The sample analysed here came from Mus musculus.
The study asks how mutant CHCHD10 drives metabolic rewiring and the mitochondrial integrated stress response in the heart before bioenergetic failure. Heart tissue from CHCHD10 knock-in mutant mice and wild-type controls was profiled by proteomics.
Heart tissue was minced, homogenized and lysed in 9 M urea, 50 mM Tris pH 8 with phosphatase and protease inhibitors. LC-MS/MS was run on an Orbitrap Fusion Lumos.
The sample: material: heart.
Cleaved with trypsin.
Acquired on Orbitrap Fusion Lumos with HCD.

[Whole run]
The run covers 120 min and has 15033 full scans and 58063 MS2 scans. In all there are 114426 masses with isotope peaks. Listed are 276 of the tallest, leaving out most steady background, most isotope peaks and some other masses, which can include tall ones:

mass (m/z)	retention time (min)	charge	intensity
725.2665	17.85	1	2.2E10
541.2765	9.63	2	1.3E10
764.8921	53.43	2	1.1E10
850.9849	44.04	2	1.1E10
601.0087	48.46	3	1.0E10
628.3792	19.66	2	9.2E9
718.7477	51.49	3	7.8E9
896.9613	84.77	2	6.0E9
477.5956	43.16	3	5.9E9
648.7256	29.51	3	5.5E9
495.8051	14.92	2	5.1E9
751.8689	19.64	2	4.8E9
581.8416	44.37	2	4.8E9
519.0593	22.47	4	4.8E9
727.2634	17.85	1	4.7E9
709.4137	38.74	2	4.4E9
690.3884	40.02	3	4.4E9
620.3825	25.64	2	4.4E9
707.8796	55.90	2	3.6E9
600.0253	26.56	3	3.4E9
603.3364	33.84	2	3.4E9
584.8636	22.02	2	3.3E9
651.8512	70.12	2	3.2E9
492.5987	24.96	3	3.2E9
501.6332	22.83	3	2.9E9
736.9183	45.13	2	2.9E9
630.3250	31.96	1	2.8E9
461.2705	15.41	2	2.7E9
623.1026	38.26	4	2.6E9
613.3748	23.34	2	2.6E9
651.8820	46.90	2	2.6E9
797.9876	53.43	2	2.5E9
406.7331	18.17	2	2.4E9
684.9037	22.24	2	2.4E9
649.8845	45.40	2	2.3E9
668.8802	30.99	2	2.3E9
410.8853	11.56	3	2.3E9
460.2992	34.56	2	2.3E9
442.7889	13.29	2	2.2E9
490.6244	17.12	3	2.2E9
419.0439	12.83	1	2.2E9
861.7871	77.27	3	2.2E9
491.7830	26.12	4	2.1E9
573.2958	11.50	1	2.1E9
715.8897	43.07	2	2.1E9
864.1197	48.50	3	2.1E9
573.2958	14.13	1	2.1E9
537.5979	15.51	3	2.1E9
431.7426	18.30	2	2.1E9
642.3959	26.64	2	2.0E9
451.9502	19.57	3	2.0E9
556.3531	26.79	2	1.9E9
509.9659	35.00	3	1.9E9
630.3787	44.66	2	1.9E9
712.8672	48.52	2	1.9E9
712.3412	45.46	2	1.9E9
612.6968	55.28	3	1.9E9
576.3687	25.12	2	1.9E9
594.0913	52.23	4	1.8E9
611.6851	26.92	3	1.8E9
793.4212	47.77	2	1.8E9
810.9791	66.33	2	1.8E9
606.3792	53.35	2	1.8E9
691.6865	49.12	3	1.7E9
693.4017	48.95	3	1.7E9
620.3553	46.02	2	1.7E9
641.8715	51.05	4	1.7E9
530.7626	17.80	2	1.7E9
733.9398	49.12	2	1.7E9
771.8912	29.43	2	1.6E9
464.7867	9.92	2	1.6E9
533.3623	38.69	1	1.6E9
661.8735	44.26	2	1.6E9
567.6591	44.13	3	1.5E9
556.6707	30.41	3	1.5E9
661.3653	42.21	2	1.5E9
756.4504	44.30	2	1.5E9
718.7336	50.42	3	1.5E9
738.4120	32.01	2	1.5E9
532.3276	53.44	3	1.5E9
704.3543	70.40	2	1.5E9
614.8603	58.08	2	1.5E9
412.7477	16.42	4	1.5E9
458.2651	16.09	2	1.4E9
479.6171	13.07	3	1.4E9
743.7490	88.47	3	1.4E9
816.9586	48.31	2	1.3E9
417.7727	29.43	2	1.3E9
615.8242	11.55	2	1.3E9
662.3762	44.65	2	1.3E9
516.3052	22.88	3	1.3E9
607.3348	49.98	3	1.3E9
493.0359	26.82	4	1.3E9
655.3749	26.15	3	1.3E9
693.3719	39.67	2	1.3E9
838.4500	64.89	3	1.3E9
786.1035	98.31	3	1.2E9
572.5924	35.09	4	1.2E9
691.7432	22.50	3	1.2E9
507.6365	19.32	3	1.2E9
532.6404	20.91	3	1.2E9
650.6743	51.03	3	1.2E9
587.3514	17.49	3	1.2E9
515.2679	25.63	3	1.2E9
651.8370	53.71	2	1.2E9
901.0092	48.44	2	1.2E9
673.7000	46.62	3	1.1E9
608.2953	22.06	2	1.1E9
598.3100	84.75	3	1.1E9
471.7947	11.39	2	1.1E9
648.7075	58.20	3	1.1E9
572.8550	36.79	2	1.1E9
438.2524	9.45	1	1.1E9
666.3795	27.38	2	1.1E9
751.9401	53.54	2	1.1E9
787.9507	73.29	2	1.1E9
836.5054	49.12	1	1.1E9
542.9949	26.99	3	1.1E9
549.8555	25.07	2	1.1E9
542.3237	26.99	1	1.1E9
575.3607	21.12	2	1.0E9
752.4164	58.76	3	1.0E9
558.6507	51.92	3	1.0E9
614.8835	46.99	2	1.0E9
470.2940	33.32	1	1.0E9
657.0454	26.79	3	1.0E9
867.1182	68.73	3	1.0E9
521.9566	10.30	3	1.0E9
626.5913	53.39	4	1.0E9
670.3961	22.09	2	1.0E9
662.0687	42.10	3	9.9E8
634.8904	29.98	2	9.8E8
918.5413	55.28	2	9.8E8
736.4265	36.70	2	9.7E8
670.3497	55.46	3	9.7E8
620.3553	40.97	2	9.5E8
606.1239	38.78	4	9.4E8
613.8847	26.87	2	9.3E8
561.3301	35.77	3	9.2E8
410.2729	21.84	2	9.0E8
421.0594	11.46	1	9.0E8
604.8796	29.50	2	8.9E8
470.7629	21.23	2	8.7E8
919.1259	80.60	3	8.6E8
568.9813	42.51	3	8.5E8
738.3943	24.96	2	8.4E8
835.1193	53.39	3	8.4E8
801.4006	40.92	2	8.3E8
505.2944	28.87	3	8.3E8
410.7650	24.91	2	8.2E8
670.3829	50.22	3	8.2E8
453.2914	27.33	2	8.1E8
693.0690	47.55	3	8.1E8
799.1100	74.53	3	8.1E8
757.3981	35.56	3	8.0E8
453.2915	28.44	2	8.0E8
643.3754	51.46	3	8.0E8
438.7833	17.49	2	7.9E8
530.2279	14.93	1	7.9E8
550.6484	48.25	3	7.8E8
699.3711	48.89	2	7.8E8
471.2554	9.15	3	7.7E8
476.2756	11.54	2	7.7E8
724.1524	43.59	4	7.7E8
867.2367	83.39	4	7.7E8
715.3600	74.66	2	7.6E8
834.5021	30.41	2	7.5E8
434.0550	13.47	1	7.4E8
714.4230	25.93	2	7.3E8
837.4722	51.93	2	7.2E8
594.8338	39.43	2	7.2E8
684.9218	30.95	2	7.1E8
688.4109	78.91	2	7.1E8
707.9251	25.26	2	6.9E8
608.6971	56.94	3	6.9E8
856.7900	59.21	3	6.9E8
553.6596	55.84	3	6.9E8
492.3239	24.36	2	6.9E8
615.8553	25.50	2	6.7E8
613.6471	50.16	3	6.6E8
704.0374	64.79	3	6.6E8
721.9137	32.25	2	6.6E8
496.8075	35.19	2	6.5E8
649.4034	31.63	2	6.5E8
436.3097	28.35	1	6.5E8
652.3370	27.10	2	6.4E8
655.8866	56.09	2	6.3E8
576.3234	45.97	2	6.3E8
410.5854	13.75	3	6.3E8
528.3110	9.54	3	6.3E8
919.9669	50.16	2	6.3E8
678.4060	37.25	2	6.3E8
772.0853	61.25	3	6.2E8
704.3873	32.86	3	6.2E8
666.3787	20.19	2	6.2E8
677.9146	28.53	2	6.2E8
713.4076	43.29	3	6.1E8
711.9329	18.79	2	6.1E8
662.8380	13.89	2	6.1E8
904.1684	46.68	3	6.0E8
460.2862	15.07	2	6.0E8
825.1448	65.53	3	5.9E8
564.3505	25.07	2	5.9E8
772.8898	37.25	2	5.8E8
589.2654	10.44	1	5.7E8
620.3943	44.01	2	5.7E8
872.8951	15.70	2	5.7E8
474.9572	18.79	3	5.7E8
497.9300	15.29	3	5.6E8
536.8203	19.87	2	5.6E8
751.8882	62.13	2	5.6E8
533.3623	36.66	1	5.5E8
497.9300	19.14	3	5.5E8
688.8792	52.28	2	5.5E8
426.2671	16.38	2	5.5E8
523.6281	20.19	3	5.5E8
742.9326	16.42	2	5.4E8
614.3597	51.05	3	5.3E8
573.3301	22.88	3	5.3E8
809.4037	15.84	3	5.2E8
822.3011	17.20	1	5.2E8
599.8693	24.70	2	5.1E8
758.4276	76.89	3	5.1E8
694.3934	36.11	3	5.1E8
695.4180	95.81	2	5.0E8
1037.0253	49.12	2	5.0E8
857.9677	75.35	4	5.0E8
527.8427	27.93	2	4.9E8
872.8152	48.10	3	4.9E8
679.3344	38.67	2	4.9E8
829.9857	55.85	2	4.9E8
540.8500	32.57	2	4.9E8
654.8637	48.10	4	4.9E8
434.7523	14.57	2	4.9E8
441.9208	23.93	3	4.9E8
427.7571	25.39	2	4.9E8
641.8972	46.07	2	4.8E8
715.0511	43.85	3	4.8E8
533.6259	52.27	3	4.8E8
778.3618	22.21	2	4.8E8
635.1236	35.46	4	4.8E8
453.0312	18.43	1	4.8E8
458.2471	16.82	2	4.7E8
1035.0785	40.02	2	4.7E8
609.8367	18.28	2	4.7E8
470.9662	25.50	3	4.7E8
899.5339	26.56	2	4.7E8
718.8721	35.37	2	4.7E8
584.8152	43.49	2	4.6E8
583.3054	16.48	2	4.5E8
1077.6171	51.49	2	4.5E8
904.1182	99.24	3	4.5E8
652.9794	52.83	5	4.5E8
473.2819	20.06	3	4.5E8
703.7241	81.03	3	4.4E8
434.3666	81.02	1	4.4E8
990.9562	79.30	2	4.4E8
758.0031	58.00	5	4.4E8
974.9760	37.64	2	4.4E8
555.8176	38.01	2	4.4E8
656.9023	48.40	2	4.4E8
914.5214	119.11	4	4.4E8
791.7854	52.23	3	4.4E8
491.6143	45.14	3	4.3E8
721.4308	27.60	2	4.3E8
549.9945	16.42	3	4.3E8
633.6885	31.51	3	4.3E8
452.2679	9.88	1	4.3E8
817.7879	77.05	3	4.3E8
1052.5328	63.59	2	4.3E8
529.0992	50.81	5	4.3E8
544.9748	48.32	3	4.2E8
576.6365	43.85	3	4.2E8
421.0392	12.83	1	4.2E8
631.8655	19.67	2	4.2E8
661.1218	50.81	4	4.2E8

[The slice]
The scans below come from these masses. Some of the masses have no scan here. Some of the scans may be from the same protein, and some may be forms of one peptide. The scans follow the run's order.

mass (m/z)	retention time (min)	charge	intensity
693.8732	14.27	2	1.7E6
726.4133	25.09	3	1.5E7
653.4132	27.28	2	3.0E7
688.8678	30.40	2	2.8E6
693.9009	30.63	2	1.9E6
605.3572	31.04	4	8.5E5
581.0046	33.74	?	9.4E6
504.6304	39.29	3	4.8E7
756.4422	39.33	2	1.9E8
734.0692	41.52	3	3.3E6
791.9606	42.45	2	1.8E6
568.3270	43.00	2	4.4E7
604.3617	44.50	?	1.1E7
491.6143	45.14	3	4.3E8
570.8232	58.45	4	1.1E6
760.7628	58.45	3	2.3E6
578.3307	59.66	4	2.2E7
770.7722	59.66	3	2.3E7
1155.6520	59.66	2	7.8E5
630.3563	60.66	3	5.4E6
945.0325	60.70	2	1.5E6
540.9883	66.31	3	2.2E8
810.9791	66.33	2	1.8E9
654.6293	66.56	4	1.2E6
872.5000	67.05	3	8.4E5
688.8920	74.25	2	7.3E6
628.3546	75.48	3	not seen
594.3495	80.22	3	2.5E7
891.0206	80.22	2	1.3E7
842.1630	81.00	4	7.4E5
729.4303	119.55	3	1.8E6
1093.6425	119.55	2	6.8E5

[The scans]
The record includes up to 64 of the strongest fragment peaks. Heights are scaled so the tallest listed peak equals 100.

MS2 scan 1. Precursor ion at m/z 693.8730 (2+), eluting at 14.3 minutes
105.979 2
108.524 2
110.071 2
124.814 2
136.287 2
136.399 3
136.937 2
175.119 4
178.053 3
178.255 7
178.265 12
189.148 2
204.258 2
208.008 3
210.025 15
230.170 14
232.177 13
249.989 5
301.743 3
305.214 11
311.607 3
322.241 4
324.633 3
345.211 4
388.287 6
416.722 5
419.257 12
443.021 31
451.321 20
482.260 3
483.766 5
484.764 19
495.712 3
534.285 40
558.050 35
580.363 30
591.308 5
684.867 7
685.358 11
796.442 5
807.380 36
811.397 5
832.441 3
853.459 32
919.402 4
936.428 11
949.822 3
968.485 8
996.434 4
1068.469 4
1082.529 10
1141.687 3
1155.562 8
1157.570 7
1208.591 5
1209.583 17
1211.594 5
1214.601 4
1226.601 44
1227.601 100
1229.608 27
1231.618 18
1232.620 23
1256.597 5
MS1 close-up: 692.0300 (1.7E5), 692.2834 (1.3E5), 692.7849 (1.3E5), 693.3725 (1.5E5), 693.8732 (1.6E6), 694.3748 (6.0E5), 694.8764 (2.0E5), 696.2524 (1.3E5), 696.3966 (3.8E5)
Interpretation: (tmtpro)-NDGTDEK(tmtpro) (0.95)
Source protein: ATP synthase F(1) complex subunit alpha, mitochondrial (Atp5f1a, Q03265)
Peak annotations: 451.321 = y1 | 580.363 = y2 | 796.442 = y4 | 853.459 = y5 | 968.485 = y6 | 419.257 = b1 | 534.285 = b2 | 591.308 = b3 | 807.380 = b5 | 936.428 = b6 | 919.402 = b6-NH3 | 684.867 = p-H2O++ | 685.358 = p-NH3++ | 305.214 = tag ion

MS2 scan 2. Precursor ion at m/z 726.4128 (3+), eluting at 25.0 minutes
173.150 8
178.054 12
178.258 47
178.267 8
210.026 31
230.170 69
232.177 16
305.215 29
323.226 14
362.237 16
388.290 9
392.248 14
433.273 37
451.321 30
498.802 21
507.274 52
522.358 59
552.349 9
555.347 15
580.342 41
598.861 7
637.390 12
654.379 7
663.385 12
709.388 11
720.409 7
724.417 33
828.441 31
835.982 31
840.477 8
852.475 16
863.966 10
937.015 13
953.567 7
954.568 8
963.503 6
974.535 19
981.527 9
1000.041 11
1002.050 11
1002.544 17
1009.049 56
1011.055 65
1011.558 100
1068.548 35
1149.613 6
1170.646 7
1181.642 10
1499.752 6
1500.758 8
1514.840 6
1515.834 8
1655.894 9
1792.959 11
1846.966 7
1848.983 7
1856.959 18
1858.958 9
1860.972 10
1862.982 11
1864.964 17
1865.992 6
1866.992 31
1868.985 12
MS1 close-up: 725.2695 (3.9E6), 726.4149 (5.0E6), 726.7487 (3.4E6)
Interpretation: (tmtpro)-SDGK(tmtpro)ISEQSDAK(tmtpro) (0.99)
Source protein: ATP synthase F(1) complex subunit alpha, mitochondrial (Atp5f1a, Q03265)
Peak annotations: 451.321 = y1 | 522.358 = y2 | 637.390 = y3 | 724.417 = y4 | 852.475 = y5 | 981.527 = y6 | 1068.548 = y7 | 1181.642 = y8 | 835.982 = y10++ | 392.248 = b1 | 507.274 = b2 | 498.802 = b4++ | 555.347 = b5++ | 598.861 = b6++ | 663.385 = b7++ | 1655.894 = b10 | 828.441 = b10++ | 863.966 = b11++ | 963.503 = y6-H2O | 654.379 = b7-H2O++ | 720.409 = p-H2O+++ | 305.215 = tag ion

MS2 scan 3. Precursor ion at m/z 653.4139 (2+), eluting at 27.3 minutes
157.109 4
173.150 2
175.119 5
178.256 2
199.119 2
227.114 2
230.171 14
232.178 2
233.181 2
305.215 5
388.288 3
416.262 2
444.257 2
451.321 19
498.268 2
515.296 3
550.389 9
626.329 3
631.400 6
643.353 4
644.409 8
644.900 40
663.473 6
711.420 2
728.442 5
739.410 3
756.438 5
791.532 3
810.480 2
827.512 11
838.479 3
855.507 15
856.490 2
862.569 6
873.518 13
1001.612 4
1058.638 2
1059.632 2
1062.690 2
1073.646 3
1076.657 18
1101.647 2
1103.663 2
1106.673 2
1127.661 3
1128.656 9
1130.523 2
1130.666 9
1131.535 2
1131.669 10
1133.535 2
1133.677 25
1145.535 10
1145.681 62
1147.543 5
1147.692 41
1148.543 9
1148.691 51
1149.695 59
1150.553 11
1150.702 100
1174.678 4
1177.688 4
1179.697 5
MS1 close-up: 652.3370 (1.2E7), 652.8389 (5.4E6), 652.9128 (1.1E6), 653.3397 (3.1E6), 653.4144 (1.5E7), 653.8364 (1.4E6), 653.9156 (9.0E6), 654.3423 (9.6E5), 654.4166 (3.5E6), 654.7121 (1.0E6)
Interpretation: RSTVAQLVK(tmtpro) (0.99)
Source protein: ATP synthase F(1) complex subunit alpha, mitochondrial (Atp5f1a, Q03265)
Peak annotations: 451.321 = y1 | 550.389 = y2 | 663.473 = y3 | 791.532 = y4 | 862.569 = y5 | 1062.690 = y7 | 444.257 = b4 | 515.296 = b5 | 643.353 = b6 | 756.438 = b7 | 855.507 = b8 | 227.114 = b2-NH3 | 498.268 = b5-NH3 | 626.329 = b6-NH3 | 739.410 = b7-NH3 | 838.479 = b8-NH3 | 416.262 = a4 | 728.442 = a7 | 827.512 = a8 | 644.409 = p-H2O++ | 644.900 = p-NH3++ | 305.215 = tag ion

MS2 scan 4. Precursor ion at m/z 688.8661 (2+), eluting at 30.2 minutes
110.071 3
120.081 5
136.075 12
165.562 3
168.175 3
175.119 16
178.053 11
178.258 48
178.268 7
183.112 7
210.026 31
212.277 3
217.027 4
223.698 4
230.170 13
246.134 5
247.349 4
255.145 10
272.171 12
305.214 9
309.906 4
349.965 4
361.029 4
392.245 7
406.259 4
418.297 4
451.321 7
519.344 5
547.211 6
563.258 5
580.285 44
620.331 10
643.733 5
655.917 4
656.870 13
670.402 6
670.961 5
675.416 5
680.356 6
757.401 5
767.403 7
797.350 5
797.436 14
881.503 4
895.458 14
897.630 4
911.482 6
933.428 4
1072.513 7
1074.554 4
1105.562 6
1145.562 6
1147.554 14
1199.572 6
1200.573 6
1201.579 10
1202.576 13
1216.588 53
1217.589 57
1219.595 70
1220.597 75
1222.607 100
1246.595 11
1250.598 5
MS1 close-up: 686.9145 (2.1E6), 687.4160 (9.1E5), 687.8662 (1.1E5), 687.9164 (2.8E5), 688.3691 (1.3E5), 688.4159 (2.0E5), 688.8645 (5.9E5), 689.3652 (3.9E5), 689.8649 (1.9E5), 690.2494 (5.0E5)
Interpretation: (tmtpro)-TLYDNYQR (0.70)
Source protein: Amyloid beta A4 precursor protein-binding family B member 1-interacting protein (Apbb1ip, Q8R5A3), if the peptide is right
Peak annotations: 175.119 = y1 | 580.285 = y4 | 406.259 = b1 | 519.344 = b2 | 797.436 = b4 | 911.482 = b5 | 1074.554 = b6 | 563.258 = y4-NH3 | 680.356 = p-NH3++ | 136.075 = imm Y | 305.214 = tag ion

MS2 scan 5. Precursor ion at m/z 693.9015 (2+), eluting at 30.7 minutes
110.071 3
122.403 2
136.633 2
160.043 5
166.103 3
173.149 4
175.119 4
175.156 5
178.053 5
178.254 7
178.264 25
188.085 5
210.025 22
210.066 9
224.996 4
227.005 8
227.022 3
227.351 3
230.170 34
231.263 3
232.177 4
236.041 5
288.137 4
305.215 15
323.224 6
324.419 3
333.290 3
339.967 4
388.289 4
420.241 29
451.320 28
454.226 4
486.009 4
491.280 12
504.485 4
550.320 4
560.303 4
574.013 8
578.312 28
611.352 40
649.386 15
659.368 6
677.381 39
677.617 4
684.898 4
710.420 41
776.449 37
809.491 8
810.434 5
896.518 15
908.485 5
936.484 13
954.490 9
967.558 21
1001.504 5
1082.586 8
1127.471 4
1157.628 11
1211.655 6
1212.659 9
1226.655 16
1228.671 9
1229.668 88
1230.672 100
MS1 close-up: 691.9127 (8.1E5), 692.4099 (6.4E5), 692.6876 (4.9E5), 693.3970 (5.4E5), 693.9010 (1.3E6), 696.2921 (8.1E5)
Interpretation: (tmtpro)-DASVVC(cam)K(tmtpro) (0.99)
Source protein: Scavenger receptor cysteine-rich type 1 protein M130 (Cd163, Q2VLH6)
Peak annotations: 451.320 = y1 | 611.352 = y2 | 710.420 = y3 | 809.491 = y4 | 896.518 = y5 | 967.558 = y6 | 420.241 = b1 | 491.280 = b2 | 578.312 = b3 | 677.381 = b4 | 776.449 = b5 | 936.484 = b6 | 560.303 = b3-H2O | 659.368 = b4-H2O | 550.320 = a3 | 649.386 = a4 | 908.485 = a6 | 684.898 = p-H2O++ | 305.215 = tag ion

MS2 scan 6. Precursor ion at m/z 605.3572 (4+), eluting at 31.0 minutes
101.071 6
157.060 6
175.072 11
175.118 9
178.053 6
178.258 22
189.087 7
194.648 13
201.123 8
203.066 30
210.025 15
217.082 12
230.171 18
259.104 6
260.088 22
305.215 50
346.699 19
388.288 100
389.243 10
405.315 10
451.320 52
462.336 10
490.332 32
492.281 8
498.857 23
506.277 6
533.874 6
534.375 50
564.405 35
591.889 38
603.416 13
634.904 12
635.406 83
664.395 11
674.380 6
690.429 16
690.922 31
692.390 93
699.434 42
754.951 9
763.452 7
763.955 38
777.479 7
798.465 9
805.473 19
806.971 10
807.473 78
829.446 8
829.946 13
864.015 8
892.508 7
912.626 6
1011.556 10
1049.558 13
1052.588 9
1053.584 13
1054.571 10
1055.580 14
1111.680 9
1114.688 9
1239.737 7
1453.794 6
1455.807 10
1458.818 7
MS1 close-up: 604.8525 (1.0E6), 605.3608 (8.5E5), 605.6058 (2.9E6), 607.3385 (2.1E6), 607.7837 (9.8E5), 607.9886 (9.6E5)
Interpretation: SDGK(tmtpro)ISEQSDAK(tmtpro)LK(tmtpro) (0.99)
Source protein: ATP synthase F(1) complex subunit alpha, mitochondrial (Atp5f1a, Q03265)
Peak annotations: 451.320 = y1 | 564.405 = y2 | 498.857 = y3++ | 534.375 = y4++ | 591.889 = y5++ | 635.406 = y6++ | 699.434 = y7++ | 763.955 = y8++ | 807.473 = y9++ | 864.015 = y10++ | 203.066 = b2 | 260.088 = b3 | 692.390 = b4 | 346.699 = b4++ | 805.473 = b5 | 892.508 = b6 | 690.429 = y7-H2O++ | 690.922 = y7-NH3++ | 754.951 = y8-H2O++ | 798.465 = y9-H2O++ | 674.380 = b4-H2O | 175.072 = a2 | 664.395 = a4 | 777.479 = a5 | 189.087 = int SE-CO | 201.123 = int IS | 217.082 = int SE | 462.336 = int GK(tmtpro)-CO | 490.332 = int GK(tmtpro) | 603.416 = int GK(tmtpro)I | 101.071 = imm Q | 305.215 = tag ion

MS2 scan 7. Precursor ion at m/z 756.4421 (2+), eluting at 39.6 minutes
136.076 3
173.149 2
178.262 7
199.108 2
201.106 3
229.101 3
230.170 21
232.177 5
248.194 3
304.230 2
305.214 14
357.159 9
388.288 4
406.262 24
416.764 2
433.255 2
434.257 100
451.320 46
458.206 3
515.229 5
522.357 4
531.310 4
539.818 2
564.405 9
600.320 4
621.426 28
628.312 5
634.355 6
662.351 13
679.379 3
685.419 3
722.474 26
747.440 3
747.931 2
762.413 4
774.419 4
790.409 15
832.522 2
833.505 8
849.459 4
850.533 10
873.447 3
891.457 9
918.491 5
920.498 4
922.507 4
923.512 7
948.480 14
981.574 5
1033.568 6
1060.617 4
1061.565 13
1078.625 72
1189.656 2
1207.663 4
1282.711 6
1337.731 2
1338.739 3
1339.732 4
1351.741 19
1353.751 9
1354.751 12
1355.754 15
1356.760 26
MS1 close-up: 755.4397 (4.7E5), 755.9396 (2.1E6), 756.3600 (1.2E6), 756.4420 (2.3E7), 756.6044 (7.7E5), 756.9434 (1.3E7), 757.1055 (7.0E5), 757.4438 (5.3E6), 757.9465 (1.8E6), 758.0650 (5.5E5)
Interpretation: (tmtpro)-EPMQTGIK(tmtpro) (0.85); (tmtpro)-EPMQTGLK(tmtpro) (0.15)
Source protein: ATP synthase F(1) complex subunit alpha, mitochondrial (Atp5f1a, Q03265)
Peak annotations (top candidate): 451.320 = y1 | 564.405 = y2 | 621.426 = y3 | 722.474 = y4 | 850.533 = y5 | 981.574 = y6 | 1078.625 = y7 | 539.818 = y7++ | 434.257 = b1 | 531.310 = b2 | 662.351 = b3 | 790.409 = b4 | 891.457 = b5 | 948.480 = b6 | 1061.565 = b7 | 832.522 = y5-H2O | 833.505 = y5-NH3 | 416.764 = y5-H2O++ | 1060.617 = y7-H2O | 873.447 = b5-H2O | 406.262 = a1 | 634.355 = a3 | 762.413 = a4 | 1033.568 = a7 | 747.440 = p-H2O++ | 747.931 = p-NH3++ | 201.106 = int PM-CO | 229.101 = int PM | 357.159 = int PMQ | 458.206 = int PMQT | 515.229 = int PMQTG | 628.312 = int PMQTGI | 305.214 = tag ion

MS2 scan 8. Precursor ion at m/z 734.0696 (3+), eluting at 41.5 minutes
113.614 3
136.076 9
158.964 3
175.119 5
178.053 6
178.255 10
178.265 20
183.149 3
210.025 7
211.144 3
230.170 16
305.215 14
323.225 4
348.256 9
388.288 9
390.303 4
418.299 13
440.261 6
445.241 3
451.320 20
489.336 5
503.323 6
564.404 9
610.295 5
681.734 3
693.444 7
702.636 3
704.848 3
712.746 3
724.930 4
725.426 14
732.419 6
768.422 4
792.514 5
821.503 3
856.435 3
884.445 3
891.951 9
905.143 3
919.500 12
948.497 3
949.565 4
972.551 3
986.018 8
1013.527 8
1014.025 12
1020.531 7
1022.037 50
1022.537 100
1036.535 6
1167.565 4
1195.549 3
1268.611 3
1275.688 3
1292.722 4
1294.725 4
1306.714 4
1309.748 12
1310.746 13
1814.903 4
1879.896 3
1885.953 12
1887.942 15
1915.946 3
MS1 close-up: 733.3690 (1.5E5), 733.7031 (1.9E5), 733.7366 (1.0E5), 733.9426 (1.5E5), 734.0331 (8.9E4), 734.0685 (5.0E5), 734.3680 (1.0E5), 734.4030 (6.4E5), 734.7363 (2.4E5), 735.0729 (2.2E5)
Interpretation: (tmtpro)-LAGGESSC(cam)EGRVELK(tmtpro) (0.99)
Source protein: Scavenger receptor cysteine-rich type 1 protein M130 (Cd163, Q2VLH6)
Peak annotations: 451.320 = y1 | 564.404 = y2 | 693.444 = y3 | 792.514 = y4 | 503.323 = y6++ | 1294.725 = y8 | 856.435 = y13++ | 891.951 = y14++ | 418.299 = b1 | 489.336 = b2 | 732.419 = b5 | 1195.549 = b9 | 704.848 = b11++ | 390.303 = a1 | 1167.565 = a9 | 305.215 = tag ion

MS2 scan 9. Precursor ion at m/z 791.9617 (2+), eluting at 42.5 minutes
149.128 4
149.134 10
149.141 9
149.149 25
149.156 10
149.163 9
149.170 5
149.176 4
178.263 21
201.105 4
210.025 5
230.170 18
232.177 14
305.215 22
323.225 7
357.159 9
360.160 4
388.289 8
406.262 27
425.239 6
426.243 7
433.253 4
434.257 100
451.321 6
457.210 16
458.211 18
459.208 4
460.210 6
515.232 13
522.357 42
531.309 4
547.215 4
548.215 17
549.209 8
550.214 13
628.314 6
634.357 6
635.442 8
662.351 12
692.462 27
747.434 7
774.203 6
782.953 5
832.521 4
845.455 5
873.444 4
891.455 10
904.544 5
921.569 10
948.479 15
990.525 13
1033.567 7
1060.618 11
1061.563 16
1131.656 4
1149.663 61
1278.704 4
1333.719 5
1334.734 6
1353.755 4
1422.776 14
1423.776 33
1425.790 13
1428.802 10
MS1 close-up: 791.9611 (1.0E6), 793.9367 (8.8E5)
Relative to scan 7, this peptide measures about 71.04 Da heavier. The peaks in common include that scan's b1, b2, b3, b5, b6 and b7. Moved by the same mass: that scan's y1 to 522.357 (y2 here), y2 to 635.442 (y3 here), y3 to 692.462 (y4 here), y5 to 921.569 (y6 here), y7 to 1149.663 (y8 here).
Interpretation: (tmtpro)-EPMQTGIK(tmtpro)A (0.70); (tmtpro)-EPMQTGLK(tmtpro)A (0.30)
Source protein: ATP synthase F(1) complex subunit alpha, mitochondrial (Atp5f1a, Q03265)
Peak annotations (top candidate): 522.357 = y2 | 635.442 = y3 | 692.462 = y4 | 921.569 = y6 | 1149.663 = y8 | 434.257 = b1 | 531.309 = b2 | 662.351 = b3 | 891.455 = b5 | 948.479 = b6 | 1061.563 = b7 | 747.434 = b8++ | 904.544 = y6-NH3 | 1131.656 = y8-H2O | 873.444 = b5-H2O | 406.262 = a1 | 634.357 = a3 | 1033.567 = a7 | 782.953 = p-H2O++ | 357.159 = int PMQ | 515.232 = int PMQTG | 628.314 = int PMQTGI | 305.215 = tag ion

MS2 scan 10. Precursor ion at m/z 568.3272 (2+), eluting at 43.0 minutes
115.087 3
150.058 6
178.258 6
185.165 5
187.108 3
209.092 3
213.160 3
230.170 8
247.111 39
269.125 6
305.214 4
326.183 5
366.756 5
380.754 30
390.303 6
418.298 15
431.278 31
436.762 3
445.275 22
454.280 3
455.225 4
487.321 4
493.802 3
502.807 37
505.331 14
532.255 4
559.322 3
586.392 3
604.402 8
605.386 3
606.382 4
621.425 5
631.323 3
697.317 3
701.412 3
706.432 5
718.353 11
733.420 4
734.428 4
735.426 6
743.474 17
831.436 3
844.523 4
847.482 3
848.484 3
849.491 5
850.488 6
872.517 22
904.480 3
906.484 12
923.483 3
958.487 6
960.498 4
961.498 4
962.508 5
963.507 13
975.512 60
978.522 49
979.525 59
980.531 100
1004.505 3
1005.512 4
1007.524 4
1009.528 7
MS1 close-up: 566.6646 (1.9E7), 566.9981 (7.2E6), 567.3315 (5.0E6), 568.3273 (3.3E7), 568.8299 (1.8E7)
Interpretation: (tmtpro)-ISVREPM (0.99)
Source protein: ATP synthase F(1) complex subunit alpha, mitochondrial (Atp5f1a, Q03265)
Peak annotations: 150.058 = y1 | 247.111 = y2 | 532.255 = y4 | 631.323 = y5 | 718.353 = y6 | 418.298 = b1 | 505.331 = b2 | 604.402 = b3 | 380.754 = b4++ | 445.275 = b5++ | 493.802 = b6++ | 487.321 = b2-H2O | 586.392 = b3-H2O | 743.474 = b4-NH3 | 872.517 = b5-NH3 | 436.762 = b5-NH3++ | 390.303 = a1 | 559.322 = p-H2O++ | 305.214 = tag ion

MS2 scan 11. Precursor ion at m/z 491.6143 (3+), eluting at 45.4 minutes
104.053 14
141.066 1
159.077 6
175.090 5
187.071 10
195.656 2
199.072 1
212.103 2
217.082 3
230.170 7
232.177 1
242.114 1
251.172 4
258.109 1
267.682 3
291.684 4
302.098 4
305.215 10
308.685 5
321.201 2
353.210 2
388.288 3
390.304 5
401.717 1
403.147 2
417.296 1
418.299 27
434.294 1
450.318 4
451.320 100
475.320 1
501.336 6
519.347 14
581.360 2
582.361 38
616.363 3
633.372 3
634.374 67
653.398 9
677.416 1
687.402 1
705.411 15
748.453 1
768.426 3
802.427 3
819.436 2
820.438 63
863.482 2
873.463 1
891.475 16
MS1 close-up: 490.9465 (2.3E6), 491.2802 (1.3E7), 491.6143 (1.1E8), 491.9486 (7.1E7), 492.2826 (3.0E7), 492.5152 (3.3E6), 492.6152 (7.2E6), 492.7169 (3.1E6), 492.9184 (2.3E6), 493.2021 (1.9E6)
Interpretation: (tmtpro)-LTDADAMK(tmtpro) (0.99)
Source protein: ATP synthase F(1) complex subunit alpha, mitochondrial (Atp5f1a, Q03265)
Peak annotations: 451.320 = y1 | 582.361 = y2 | 291.684 = y2++ | 653.398 = y3 | 768.426 = y4 | 418.299 = b1 | 519.347 = b2 | 634.374 = b3 | 705.411 = b4 | 820.438 = b5 | 891.475 = b6 | 434.294 = y1-NH3 | 501.336 = b2-H2O | 616.363 = b3-H2O | 687.402 = b4-H2O | 802.427 = b5-H2O | 873.463 = b6-H2O | 390.304 = a1 | 677.416 = a4 | 863.482 = a6 | 159.077 = int DA-CO | 187.071 = int DA | 199.072 = int TD-H2O | 217.082 = int TD | 258.109 = int ADA | 302.098 = int DAD | 403.147 = int TDAD | 104.053 = imm M | 305.215 = tag ion

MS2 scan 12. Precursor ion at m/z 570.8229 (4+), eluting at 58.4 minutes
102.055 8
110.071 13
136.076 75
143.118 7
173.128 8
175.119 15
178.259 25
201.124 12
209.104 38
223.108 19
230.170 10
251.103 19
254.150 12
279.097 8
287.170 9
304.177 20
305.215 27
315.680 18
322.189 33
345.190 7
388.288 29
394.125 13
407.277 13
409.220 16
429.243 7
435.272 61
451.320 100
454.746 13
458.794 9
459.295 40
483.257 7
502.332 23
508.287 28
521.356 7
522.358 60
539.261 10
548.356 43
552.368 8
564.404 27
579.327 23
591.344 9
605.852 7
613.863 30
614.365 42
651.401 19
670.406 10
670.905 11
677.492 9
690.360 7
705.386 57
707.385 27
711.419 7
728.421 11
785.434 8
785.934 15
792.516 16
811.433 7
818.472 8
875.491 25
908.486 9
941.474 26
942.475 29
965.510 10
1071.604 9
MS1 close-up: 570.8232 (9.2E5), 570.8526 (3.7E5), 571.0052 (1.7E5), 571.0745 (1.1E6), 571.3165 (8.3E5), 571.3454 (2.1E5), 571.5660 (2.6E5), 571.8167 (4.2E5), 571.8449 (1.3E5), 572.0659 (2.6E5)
Interpretation: HALIIYDDLSK(tmtpro)QAVAYR (0.99)
Source protein: ATP synthase F(1) complex subunit alpha, mitochondrial (Atp5f1a, Q03265)
Peak annotations: 175.119 = y1 | 409.220 = y3 | 508.287 = y4 | 579.327 = y5 | 707.385 = y6 | 613.863 = y8++ | 670.406 = y9++ | 785.434 = y11++ | 209.104 = b2 | 322.189 = b3 | 435.272 = b4 | 548.356 = b5 | 711.419 = b6 | 941.474 = b8 | 690.360 = y6-NH3 | 304.177 = b3-H2O | 407.277 = a4 | 394.125 = int YDD | 110.071 = imm H | 136.076 = imm Y | 305.215 = tag ion | 614.365 = y8++ M+1 | 670.905 = y9++ M+1 | 785.934 = y11++ M+1 | 942.475 = b8 M+1

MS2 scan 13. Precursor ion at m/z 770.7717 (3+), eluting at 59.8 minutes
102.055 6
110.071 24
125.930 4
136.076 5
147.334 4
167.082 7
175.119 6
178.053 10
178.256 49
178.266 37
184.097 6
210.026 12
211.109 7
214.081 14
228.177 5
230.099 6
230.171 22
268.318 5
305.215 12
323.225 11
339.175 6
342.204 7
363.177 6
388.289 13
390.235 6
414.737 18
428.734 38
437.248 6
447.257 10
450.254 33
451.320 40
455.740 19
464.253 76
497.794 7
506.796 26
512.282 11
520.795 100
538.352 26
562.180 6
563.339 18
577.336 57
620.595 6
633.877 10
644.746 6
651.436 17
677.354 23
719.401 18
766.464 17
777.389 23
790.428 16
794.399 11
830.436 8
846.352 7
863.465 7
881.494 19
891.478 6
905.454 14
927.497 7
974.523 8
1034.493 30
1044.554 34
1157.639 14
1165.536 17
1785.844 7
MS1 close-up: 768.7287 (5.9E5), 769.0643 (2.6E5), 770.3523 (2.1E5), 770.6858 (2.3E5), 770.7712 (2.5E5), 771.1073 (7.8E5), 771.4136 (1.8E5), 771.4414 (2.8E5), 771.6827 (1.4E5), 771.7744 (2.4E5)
Interpretation: DNGK(tmtpro)HALIIYDDLSK(tmtpro) (0.99)
Source protein: ATP synthase F(1) complex subunit alpha, mitochondrial (Atp5f1a, Q03265)
Peak annotations: 451.320 = y1 | 538.352 = y2 | 651.436 = y3 | 766.464 = y4 | 881.494 = y5 | 1044.554 = y6 | 1157.639 = y7 | 719.401 = b4 | 428.734 = b5++ | 927.497 = b6 | 464.253 = b6++ | 520.795 = b7++ | 577.336 = b8++ | 633.877 = b9++ | 830.436 = b12++ | 455.740 = b6-NH3++ | 512.282 = b7-NH3++ | 110.071 = imm H | 136.076 = imm Y | 305.215 = tag ion

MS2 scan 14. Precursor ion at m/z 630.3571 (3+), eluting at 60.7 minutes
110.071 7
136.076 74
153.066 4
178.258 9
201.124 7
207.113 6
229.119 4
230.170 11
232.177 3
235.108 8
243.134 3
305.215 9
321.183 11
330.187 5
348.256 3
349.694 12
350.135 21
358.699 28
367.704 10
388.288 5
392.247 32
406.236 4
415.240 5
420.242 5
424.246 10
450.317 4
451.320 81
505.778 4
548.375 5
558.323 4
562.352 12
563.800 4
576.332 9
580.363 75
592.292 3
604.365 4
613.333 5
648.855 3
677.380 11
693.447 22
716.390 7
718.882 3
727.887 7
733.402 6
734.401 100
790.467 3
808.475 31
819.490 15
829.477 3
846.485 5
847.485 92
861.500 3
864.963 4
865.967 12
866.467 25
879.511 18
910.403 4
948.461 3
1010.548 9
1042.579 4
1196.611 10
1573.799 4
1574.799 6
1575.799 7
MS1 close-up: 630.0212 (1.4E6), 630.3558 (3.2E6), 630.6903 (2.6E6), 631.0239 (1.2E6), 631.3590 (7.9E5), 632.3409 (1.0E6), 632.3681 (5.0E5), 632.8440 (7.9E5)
Interpretation: (tmtpro)-SPSTGLYANLEK(tmtpro) with an M+1 precursor (0.90); (tmtpro)-TVNLDPHDLEK(tmtpro) (0.05)
Source protein: NAD-dependent protein deacetylase sirtuin-2 (Sirt2, Q8VDQ8)
Peak annotations (top candidate): 451.320 = y1 | 580.363 = y2 | 693.447 = y3 | 392.247 = b1 | 576.332 = b3 | 677.380 = b4 | 734.401 = b5 | 847.485 = b6 | 1010.548 = b7 | 562.352 = y2-H2O | 790.467 = y4-NH3 | 861.500 = y5-NH3 | 558.323 = b3-H2O | 716.390 = b5-H2O | 829.477 = b6-H2O | 819.490 = a6 | 207.113 = int YA-CO | 235.108 = int YA | 243.134 = int LE | 136.076 = imm Y | 305.215 = tag ion

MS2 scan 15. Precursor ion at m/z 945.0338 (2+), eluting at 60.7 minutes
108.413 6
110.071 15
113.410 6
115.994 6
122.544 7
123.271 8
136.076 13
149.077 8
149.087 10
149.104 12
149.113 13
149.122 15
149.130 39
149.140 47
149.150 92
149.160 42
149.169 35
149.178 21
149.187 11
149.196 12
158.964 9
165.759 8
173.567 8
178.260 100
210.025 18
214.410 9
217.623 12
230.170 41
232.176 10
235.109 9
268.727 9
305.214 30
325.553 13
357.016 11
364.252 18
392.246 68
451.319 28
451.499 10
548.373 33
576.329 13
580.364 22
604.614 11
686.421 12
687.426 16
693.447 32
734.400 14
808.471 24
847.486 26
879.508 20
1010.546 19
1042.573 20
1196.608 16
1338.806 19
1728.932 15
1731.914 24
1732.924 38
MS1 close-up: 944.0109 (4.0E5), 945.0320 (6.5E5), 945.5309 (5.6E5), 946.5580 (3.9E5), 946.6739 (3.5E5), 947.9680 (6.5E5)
Interpretation: (tmtpro)-SPSTGLYANLEK(tmtpro) with an M+1 precursor (0.80); (tmtpro)-TVNLDPHDLEK(tmtpro) (0.10)
Source protein: NAD-dependent protein deacetylase sirtuin-2 (Sirt2, Q8VDQ8), if the peptide is right
Peak annotations (top candidate): 451.319 = y1 | 580.364 = y2 | 693.447 = y3 | 392.246 = b1 | 576.329 = b3 | 734.400 = b5 | 847.486 = b6 | 1010.546 = b7 | 364.252 = a1 | 136.076 = imm Y | 305.214 = tag ion

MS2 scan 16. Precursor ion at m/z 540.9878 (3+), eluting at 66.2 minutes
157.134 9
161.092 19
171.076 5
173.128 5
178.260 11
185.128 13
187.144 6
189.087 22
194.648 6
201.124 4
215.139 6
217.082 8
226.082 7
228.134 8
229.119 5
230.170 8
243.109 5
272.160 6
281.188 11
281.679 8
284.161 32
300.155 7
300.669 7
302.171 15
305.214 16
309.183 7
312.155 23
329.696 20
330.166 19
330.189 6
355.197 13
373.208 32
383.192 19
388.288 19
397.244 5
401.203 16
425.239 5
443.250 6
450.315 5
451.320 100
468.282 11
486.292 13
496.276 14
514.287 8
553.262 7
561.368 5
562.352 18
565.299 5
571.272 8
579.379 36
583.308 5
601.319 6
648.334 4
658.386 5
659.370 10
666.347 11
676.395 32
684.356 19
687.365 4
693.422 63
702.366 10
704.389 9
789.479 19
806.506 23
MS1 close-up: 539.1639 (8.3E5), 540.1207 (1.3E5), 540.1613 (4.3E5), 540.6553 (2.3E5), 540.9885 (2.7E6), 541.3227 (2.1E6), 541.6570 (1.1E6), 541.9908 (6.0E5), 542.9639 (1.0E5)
Interpretation: TSIAIDTIINQK(tmtpro) (0.99)
Source protein: ATP synthase F(1) complex subunit alpha, mitochondrial (Atp5f1a, Q03265)
Peak annotations: 451.320 = y1 | 579.379 = y2 | 693.422 = y3 | 806.506 = y4 | 189.087 = b2 | 302.171 = b3 | 373.208 = b4 | 486.292 = b5 | 601.319 = b6 | 702.366 = b7 | 561.368 = y2-H2O | 562.352 = y2-NH3 | 281.679 = y2-NH3++ | 676.395 = y3-NH3 | 789.479 = y4-NH3 | 171.076 = b2-H2O | 284.161 = b3-H2O | 355.197 = b4-H2O | 468.282 = b5-H2O | 583.308 = b6-H2O | 684.356 = b7-H2O | 161.092 = a2 | 157.134 = int IA-CO | 173.128 = int SI-CO | 185.128 = int IA | 187.144 = int TI-CO | 201.124 = int SI | 215.139 = int TI | 217.082 = int DT | 228.134 = int IN | 229.119 = int ID | 243.109 = int NQ | 272.160 = int SIA | 300.155 = int AID | 312.155 = int IDT-H2O | 330.166 = int IDT | 401.203 = int AIDT | 443.250 = int IDTI | 305.214 = tag ion

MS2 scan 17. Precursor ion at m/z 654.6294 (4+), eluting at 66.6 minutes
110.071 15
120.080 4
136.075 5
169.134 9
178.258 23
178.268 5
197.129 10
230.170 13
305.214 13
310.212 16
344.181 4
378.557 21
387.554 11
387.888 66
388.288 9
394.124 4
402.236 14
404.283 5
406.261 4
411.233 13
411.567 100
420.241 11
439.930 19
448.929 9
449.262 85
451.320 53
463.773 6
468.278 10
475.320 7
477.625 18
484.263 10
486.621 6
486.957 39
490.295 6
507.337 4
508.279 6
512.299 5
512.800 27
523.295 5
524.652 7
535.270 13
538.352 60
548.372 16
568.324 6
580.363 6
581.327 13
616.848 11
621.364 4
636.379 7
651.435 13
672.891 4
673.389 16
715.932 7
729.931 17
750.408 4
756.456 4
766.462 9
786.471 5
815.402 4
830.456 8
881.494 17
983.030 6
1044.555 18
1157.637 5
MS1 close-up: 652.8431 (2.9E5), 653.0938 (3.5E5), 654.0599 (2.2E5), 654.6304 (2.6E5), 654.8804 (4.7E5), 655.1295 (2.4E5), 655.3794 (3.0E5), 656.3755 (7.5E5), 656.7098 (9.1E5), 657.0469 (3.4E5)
Against scan 13, the neutral mass is about 305.20 Da heavier. The peaks in common include that scan's y1, y2, y3, y4, y5, y6 and y7. Shifted by that mass, divided by the ion's charge: that scan's b5++ to 581.327, b6++ to 616.848, b7++ to 673.389, b8++ to 729.931, b9++ to 786.471.
Interpretation: (tmtpro)-DN(deam)GK(tmtpro)HALIIYDDLSK(tmtpro) (0.99)
Source protein: ATP synthase F(1) complex subunit alpha, mitochondrial (Atp5f1a, Q03265)
Peak annotations: 451.320 = y1 | 538.352 = y2 | 651.435 = y3 | 766.462 = y4 | 881.494 = y5 | 1044.555 = y6 | 1157.637 = y7 | 420.241 = b1 | 535.270 = b2 | 512.800 = b4++ | 581.327 = b5++ | 387.888 = b5+++ | 616.848 = b6++ | 411.567 = b6+++ | 673.389 = b7++ | 449.262 = b7+++ | 729.931 = b8++ | 486.957 = b8+++ | 786.471 = b9++ | 524.652 = b9+++ | 983.030 = b12++ | 394.124 = int YDD | 110.071 = imm H | 136.075 = imm Y | 305.214 = tag ion

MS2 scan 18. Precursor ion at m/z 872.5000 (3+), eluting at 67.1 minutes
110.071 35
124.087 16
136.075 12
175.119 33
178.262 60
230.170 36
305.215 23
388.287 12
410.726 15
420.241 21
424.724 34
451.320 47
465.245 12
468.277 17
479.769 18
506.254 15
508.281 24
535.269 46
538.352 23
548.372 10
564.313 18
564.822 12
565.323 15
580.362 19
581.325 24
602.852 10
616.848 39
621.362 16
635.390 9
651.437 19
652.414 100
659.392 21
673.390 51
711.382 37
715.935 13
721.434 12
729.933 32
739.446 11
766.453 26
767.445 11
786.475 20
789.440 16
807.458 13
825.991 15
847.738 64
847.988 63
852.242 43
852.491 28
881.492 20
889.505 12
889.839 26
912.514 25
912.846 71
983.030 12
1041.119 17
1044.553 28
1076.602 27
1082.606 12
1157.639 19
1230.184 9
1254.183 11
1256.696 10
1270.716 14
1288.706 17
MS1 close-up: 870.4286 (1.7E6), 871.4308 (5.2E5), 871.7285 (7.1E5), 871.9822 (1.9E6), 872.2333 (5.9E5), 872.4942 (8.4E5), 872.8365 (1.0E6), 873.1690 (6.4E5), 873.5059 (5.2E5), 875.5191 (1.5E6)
Same neutral mass as scan 17, at another charge and at about the same time. Recurring here: that scan's b9++, b12++, y1, y2, y3, y5, y6 and y7.
Interpretation: (tmtpro)-DN(deam)GK(tmtpro)HALIIYDDLSK(tmtpro) (0.99)
Source protein: ATP synthase F(1) complex subunit alpha, mitochondrial (Atp5f1a, Q03265)
Peak annotations: 451.320 = y1 | 538.352 = y2 | 651.437 = y3 | 881.492 = y5 | 1044.553 = y6 | 1157.639 = y7 | 1270.716 = y8 | 1041.119 = y13++ | 420.241 = b1 | 535.269 = b2 | 581.325 = b5++ | 616.848 = b6++ | 673.390 = b7++ | 729.933 = b8++ | 786.475 = b9++ | 983.030 = b12++ | 110.071 = imm H | 136.075 = imm Y | 305.215 = tag ion

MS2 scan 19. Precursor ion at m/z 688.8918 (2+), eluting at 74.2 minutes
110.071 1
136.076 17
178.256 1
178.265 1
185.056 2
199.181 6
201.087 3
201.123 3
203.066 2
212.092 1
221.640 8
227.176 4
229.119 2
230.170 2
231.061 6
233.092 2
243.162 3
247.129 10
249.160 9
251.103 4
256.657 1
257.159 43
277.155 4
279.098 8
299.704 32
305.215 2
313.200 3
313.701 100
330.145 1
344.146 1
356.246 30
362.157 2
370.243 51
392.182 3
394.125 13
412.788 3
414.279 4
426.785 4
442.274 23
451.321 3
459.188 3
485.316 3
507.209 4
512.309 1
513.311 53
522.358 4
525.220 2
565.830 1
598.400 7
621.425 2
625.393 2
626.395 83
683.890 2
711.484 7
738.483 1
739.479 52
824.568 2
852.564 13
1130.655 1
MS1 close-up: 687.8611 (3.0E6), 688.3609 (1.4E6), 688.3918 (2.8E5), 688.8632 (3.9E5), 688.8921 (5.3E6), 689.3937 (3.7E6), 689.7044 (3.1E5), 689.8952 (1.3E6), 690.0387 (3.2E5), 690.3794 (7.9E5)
Interpretation: (tmtpro)-HALIIYDDL (0.99)
Source protein: ATP synthase F(1) complex subunit alpha, mitochondrial (Atp5f1a, Q03265)
Peak annotations: 247.129 = y2 | 362.157 = y3 | 525.220 = y4 | 442.274 = b1 | 513.311 = b2 | 626.395 = b3 | 739.479 = b4 | 370.243 = b4++ | 852.564 = b5 | 426.785 = b5++ | 1130.655 = b7 | 565.830 = b7++ | 229.119 = y2-H2O | 344.146 = y3-H2O | 507.209 = y4-H2O | 414.279 = a1 | 485.316 = a2 | 598.400 = a3 | 711.484 = a4 | 824.568 = a5 | 199.181 = int LI-CO | 203.066 = int DD-CO | 227.176 = int LI | 231.061 = int DD | 249.160 = int IY-CO | 251.103 = int YD-CO | 277.155 = int IY | 279.098 = int YD | 392.182 = int IYD | 394.125 = int YDD | 110.071 = imm H | 136.076 = imm Y | 305.215 = tag ion

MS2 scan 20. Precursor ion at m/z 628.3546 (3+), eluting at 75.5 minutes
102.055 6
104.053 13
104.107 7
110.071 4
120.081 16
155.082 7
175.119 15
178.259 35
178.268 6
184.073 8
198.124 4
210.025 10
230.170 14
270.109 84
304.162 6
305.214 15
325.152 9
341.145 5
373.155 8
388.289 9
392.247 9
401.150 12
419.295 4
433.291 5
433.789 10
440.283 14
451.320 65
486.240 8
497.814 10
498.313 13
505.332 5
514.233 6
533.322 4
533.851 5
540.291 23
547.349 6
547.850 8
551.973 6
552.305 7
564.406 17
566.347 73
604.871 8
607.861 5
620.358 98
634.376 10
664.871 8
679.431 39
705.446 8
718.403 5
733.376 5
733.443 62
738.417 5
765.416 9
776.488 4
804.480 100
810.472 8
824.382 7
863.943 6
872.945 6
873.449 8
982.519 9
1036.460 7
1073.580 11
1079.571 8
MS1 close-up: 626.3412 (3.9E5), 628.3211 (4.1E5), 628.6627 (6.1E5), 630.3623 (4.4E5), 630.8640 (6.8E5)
Interpretation: (tmtpro)-SLDIAPGDMLDK(tmtpro) (0.99)
Source protein: N(6)-L-threonylcarbamoyladenine synthase (Gm28778, A0A087WSK7)
Peak annotations: 451.320 = y1 | 566.347 = y2 | 679.431 = y3 | 810.472 = y4 | 982.519 = y6 | 1079.571 = y7 | 540.291 = y7++ | 392.247 = b1 | 505.332 = b2 | 620.358 = b3 | 733.443 = b4 | 804.480 = b5 | 1073.580 = b8 | 705.446 = a4 | 776.488 = a5 | 155.082 = int PG | 270.109 = int PGD | 341.145 = int APGD | 401.150 = int PGDM | 514.233 = int PGDML | 104.053 = imm M | 305.214 = tag ion

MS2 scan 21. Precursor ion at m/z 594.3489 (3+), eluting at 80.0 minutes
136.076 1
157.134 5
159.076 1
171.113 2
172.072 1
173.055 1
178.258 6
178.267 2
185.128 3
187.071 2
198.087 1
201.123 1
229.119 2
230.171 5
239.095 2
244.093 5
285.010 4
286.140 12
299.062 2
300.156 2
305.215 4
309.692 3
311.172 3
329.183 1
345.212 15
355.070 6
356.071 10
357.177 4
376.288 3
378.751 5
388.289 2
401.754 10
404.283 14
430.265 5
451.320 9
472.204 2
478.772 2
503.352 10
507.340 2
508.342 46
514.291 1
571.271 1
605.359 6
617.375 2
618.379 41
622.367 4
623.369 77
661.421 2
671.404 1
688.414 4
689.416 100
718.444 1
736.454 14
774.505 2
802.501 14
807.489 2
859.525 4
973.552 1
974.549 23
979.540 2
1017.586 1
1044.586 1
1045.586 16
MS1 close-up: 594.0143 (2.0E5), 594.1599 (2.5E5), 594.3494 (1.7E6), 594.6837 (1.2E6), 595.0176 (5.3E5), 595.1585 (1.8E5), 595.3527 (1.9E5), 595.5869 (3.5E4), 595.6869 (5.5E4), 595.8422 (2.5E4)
Interpretation: (tmtpro)-VVDALGN(deam)AIDGK(tmtpro) (0.99)
Source protein: ATP synthase F(1) complex subunit alpha, mitochondrial (Atp5f1a, Q03265)
Peak annotations: 451.320 = y1 | 508.342 = y2 | 623.369 = y3 | 736.454 = y4 | 807.489 = y5 | 979.540 = y7 | 404.283 = b1 | 503.352 = b2 | 618.379 = b3 | 689.416 = b4 | 802.501 = b5 | 859.525 = b6 | 974.549 = b7 | 1045.586 = b8 | 605.359 = y3-H2O | 718.444 = y4-H2O | 671.404 = b4-H2O | 376.288 = a1 | 661.421 = a4 | 774.505 = a5 | 1017.586 = a8 | 157.134 = int AL-CO | 159.076 = int DA-CO | 171.113 = int LG | 173.055 = int GN(deam) | 185.128 = int AL | 187.071 = int DA | 201.123 = int ID-CO | 229.119 = int ID | 244.093 = int GN(deam)A | 286.140 = int VDA | 300.156 = int DAL | 357.177 = int DALG | 305.215 = tag ion

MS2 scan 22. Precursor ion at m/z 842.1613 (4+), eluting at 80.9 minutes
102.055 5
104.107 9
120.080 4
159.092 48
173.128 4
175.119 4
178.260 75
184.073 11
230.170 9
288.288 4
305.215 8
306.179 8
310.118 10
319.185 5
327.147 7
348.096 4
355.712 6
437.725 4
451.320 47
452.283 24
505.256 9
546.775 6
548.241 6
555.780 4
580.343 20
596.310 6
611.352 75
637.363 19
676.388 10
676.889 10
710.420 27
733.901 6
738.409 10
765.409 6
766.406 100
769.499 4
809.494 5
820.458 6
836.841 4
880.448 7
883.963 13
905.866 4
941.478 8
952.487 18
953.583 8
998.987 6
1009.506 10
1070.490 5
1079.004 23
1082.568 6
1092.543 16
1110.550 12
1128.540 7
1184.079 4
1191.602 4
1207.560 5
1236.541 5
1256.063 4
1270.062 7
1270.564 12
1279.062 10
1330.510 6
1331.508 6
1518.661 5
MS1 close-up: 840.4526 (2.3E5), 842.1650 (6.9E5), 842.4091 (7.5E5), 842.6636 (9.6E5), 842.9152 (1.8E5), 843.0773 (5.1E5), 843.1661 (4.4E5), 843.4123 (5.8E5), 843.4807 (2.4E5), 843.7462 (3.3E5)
Relative to scan 5, the neutral mass is about 1978.83 Da heavier. The peaks in common include that scan's y1, y2, y3 and y4.
Interpretation: (tmtpro)-FQGEWGTVC(cam)DDNWDLRDASVVC(cam)K(tmtpro) (0.99)
Source protein: Scavenger receptor cysteine-rich type 1 protein M130 (Cd163, Q2VLH6)
Peak annotations: 451.320 = y1 | 611.352 = y2 | 306.179 = y2++ | 710.420 = y3 | 355.712 = y3++ | 809.494 = y4 | 676.388 = y9++ | 733.901 = y10++ | 883.963 = y12++ | 941.478 = y13++ | 998.987 = y14++ | 1079.004 = y15++ | 1128.540 = y16++ | 452.283 = b1 | 580.343 = b2 | 637.363 = b3 | 766.406 = b4 | 952.487 = b5 | 1009.506 = b6 | 1110.550 = b7 | 1279.062 = b19++ | 1070.490 = y15-NH3++ | 1092.543 = b7-H2O | 1191.602 = b8-H2O | 1270.062 = b19-H2O++ | 1270.564 = b19-NH3++ | 738.409 = a4 | 102.055 = imm E | 120.080 = imm F | 159.092 = imm W | 305.215 = tag ion | 676.889 = y9++ M+1

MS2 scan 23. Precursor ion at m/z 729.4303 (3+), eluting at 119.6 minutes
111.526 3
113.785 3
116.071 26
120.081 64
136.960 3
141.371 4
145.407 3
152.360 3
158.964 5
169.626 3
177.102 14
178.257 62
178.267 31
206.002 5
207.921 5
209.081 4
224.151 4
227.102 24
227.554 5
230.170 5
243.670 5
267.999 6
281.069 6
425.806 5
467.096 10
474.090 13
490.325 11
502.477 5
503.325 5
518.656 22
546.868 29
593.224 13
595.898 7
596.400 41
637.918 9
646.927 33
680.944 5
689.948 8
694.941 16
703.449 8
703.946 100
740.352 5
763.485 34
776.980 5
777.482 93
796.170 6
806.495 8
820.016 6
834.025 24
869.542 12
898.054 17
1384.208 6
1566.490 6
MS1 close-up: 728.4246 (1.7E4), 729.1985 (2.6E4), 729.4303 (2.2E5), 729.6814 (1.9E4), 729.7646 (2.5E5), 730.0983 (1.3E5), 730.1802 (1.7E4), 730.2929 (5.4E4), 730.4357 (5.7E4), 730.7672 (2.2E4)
Interpretation: (tmtpro)-LK(tmtpro)EIVTNFLAGFEP (0.99)
Source protein: ATP synthase F(1) complex subunit alpha, mitochondrial (Atp5f1a, Q03265)
Peak annotations: 116.071 = y1 | 425.806 = b2++ | 490.325 = b3++ | 546.868 = b4++ | 596.400 = b5++ | 646.927 = b6++ | 703.946 = b7++ | 777.482 = b8++ | 834.025 = b9++ | 869.542 = b10++ | 898.054 = b11++ | 227.102 = y2-H2O | 637.918 = b6-H2O++ | 694.941 = b7-H2O++ | 120.081 = imm F

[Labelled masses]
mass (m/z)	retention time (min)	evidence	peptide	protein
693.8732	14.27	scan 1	(tmtpro)-NDGTDEK(tmtpro)	Atp5f1a
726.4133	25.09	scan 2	(tmtpro)-SDGK(tmtpro)ISEQSDAK(tmtpro)	Atp5f1a
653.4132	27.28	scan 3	RSTVAQLVK(tmtpro)	Atp5f1a
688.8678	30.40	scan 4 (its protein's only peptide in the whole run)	(tmtpro)-TLYDNYQR (uncertain)	Apbb1ip, if the peptide is right (rests on one peptide)
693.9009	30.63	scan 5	(tmtpro)-DASVVC(cam)K(tmtpro)	Cd163
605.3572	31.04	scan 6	SDGK(tmtpro)ISEQSDAK(tmtpro)LK(tmtpro)	Atp5f1a
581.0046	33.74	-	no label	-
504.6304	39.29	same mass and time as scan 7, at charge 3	(tmtpro)-EPMQTGIK(tmtpro)	Atp5f1a
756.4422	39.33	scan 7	(tmtpro)-EPMQTGIK(tmtpro)	Atp5f1a
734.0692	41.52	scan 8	(tmtpro)-LAGGESSC(cam)EGRVELK(tmtpro)	Cd163
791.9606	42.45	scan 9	(tmtpro)-EPMQTGIK(tmtpro)A (I or L uncertain)	Atp5f1a
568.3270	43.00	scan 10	(tmtpro)-ISVREPM	Atp5f1a
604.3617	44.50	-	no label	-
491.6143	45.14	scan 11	(tmtpro)-LTDADAMK(tmtpro)	Atp5f1a
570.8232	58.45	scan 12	HALIIYDDLSK(tmtpro)QAVAYR	Atp5f1a
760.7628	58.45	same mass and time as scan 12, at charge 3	HALIIYDDLSK(tmtpro)QAVAYR	Atp5f1a
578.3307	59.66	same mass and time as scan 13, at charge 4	DNGK(tmtpro)HALIIYDDLSK(tmtpro)	Atp5f1a
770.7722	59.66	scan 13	DNGK(tmtpro)HALIIYDDLSK(tmtpro)	Atp5f1a
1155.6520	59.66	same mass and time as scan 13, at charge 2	DNGK(tmtpro)HALIIYDDLSK(tmtpro)	Atp5f1a
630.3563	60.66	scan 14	(tmtpro)-SPSTGLYANLEK(tmtpro) with an M+1 precursor	Sirt2
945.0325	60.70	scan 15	(tmtpro)-SPSTGLYANLEK(tmtpro) with an M+1 precursor (uncertain)	Sirt2, if the peptide is right
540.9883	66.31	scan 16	TSIAIDTIINQK(tmtpro)	Atp5f1a
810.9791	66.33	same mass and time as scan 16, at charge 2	TSIAIDTIINQK(tmtpro)	Atp5f1a
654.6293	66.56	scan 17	(tmtpro)-DN(deam)GK(tmtpro)HALIIYDDLSK(tmtpro)	Atp5f1a
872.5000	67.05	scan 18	(tmtpro)-DN(deam)GK(tmtpro)HALIIYDDLSK(tmtpro)	Atp5f1a
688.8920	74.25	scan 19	(tmtpro)-HALIIYDDL	Atp5f1a
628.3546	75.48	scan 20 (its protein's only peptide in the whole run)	(tmtpro)-SLDIAPGDMLDK(tmtpro)	N(6)-L-threonylcarbamoyladenine synthase (A0A087WSK7) (rests on one peptide)
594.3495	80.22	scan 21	(tmtpro)-VVDALGN(deam)AIDGK(tmtpro)	Atp5f1a
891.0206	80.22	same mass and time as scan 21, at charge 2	(tmtpro)-VVDALGN(deam)AIDGK(tmtpro)	Atp5f1a
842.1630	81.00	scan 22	(tmtpro)-FQGEWGTVC(cam)DDNWDLRDASVVC(cam)K(tmtpro)	Cd163
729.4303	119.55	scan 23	(tmtpro)-LK(tmtpro)EIVTNFLAGFEP	Atp5f1a
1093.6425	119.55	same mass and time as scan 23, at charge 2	(tmtpro)-LK(tmtpro)EIVTNFLAGFEP	Atp5f1a

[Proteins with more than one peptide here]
- Scans 1, 2, 3, 6, 7, 9, 10, 11, 12, 13, 16, 17, 18, 19, 21 and 23: 14 peptides of ATP synthase F(1) complex subunit alpha, mitochondrial (Atp5f1a, Q03265). These scans cover residues 150-161, 183-195, 219-230, 233-239, 253-261, 263-270, 302-322 and 528-553 of its 553 residues.
- Scans 5, 8 and 22: 3 peptides of Scavenger receptor cysteine-rich type 1 protein M130 (Cd163, Q2VLH6). These scans cover residues 282-304 and 584-598 of its 1121 residues.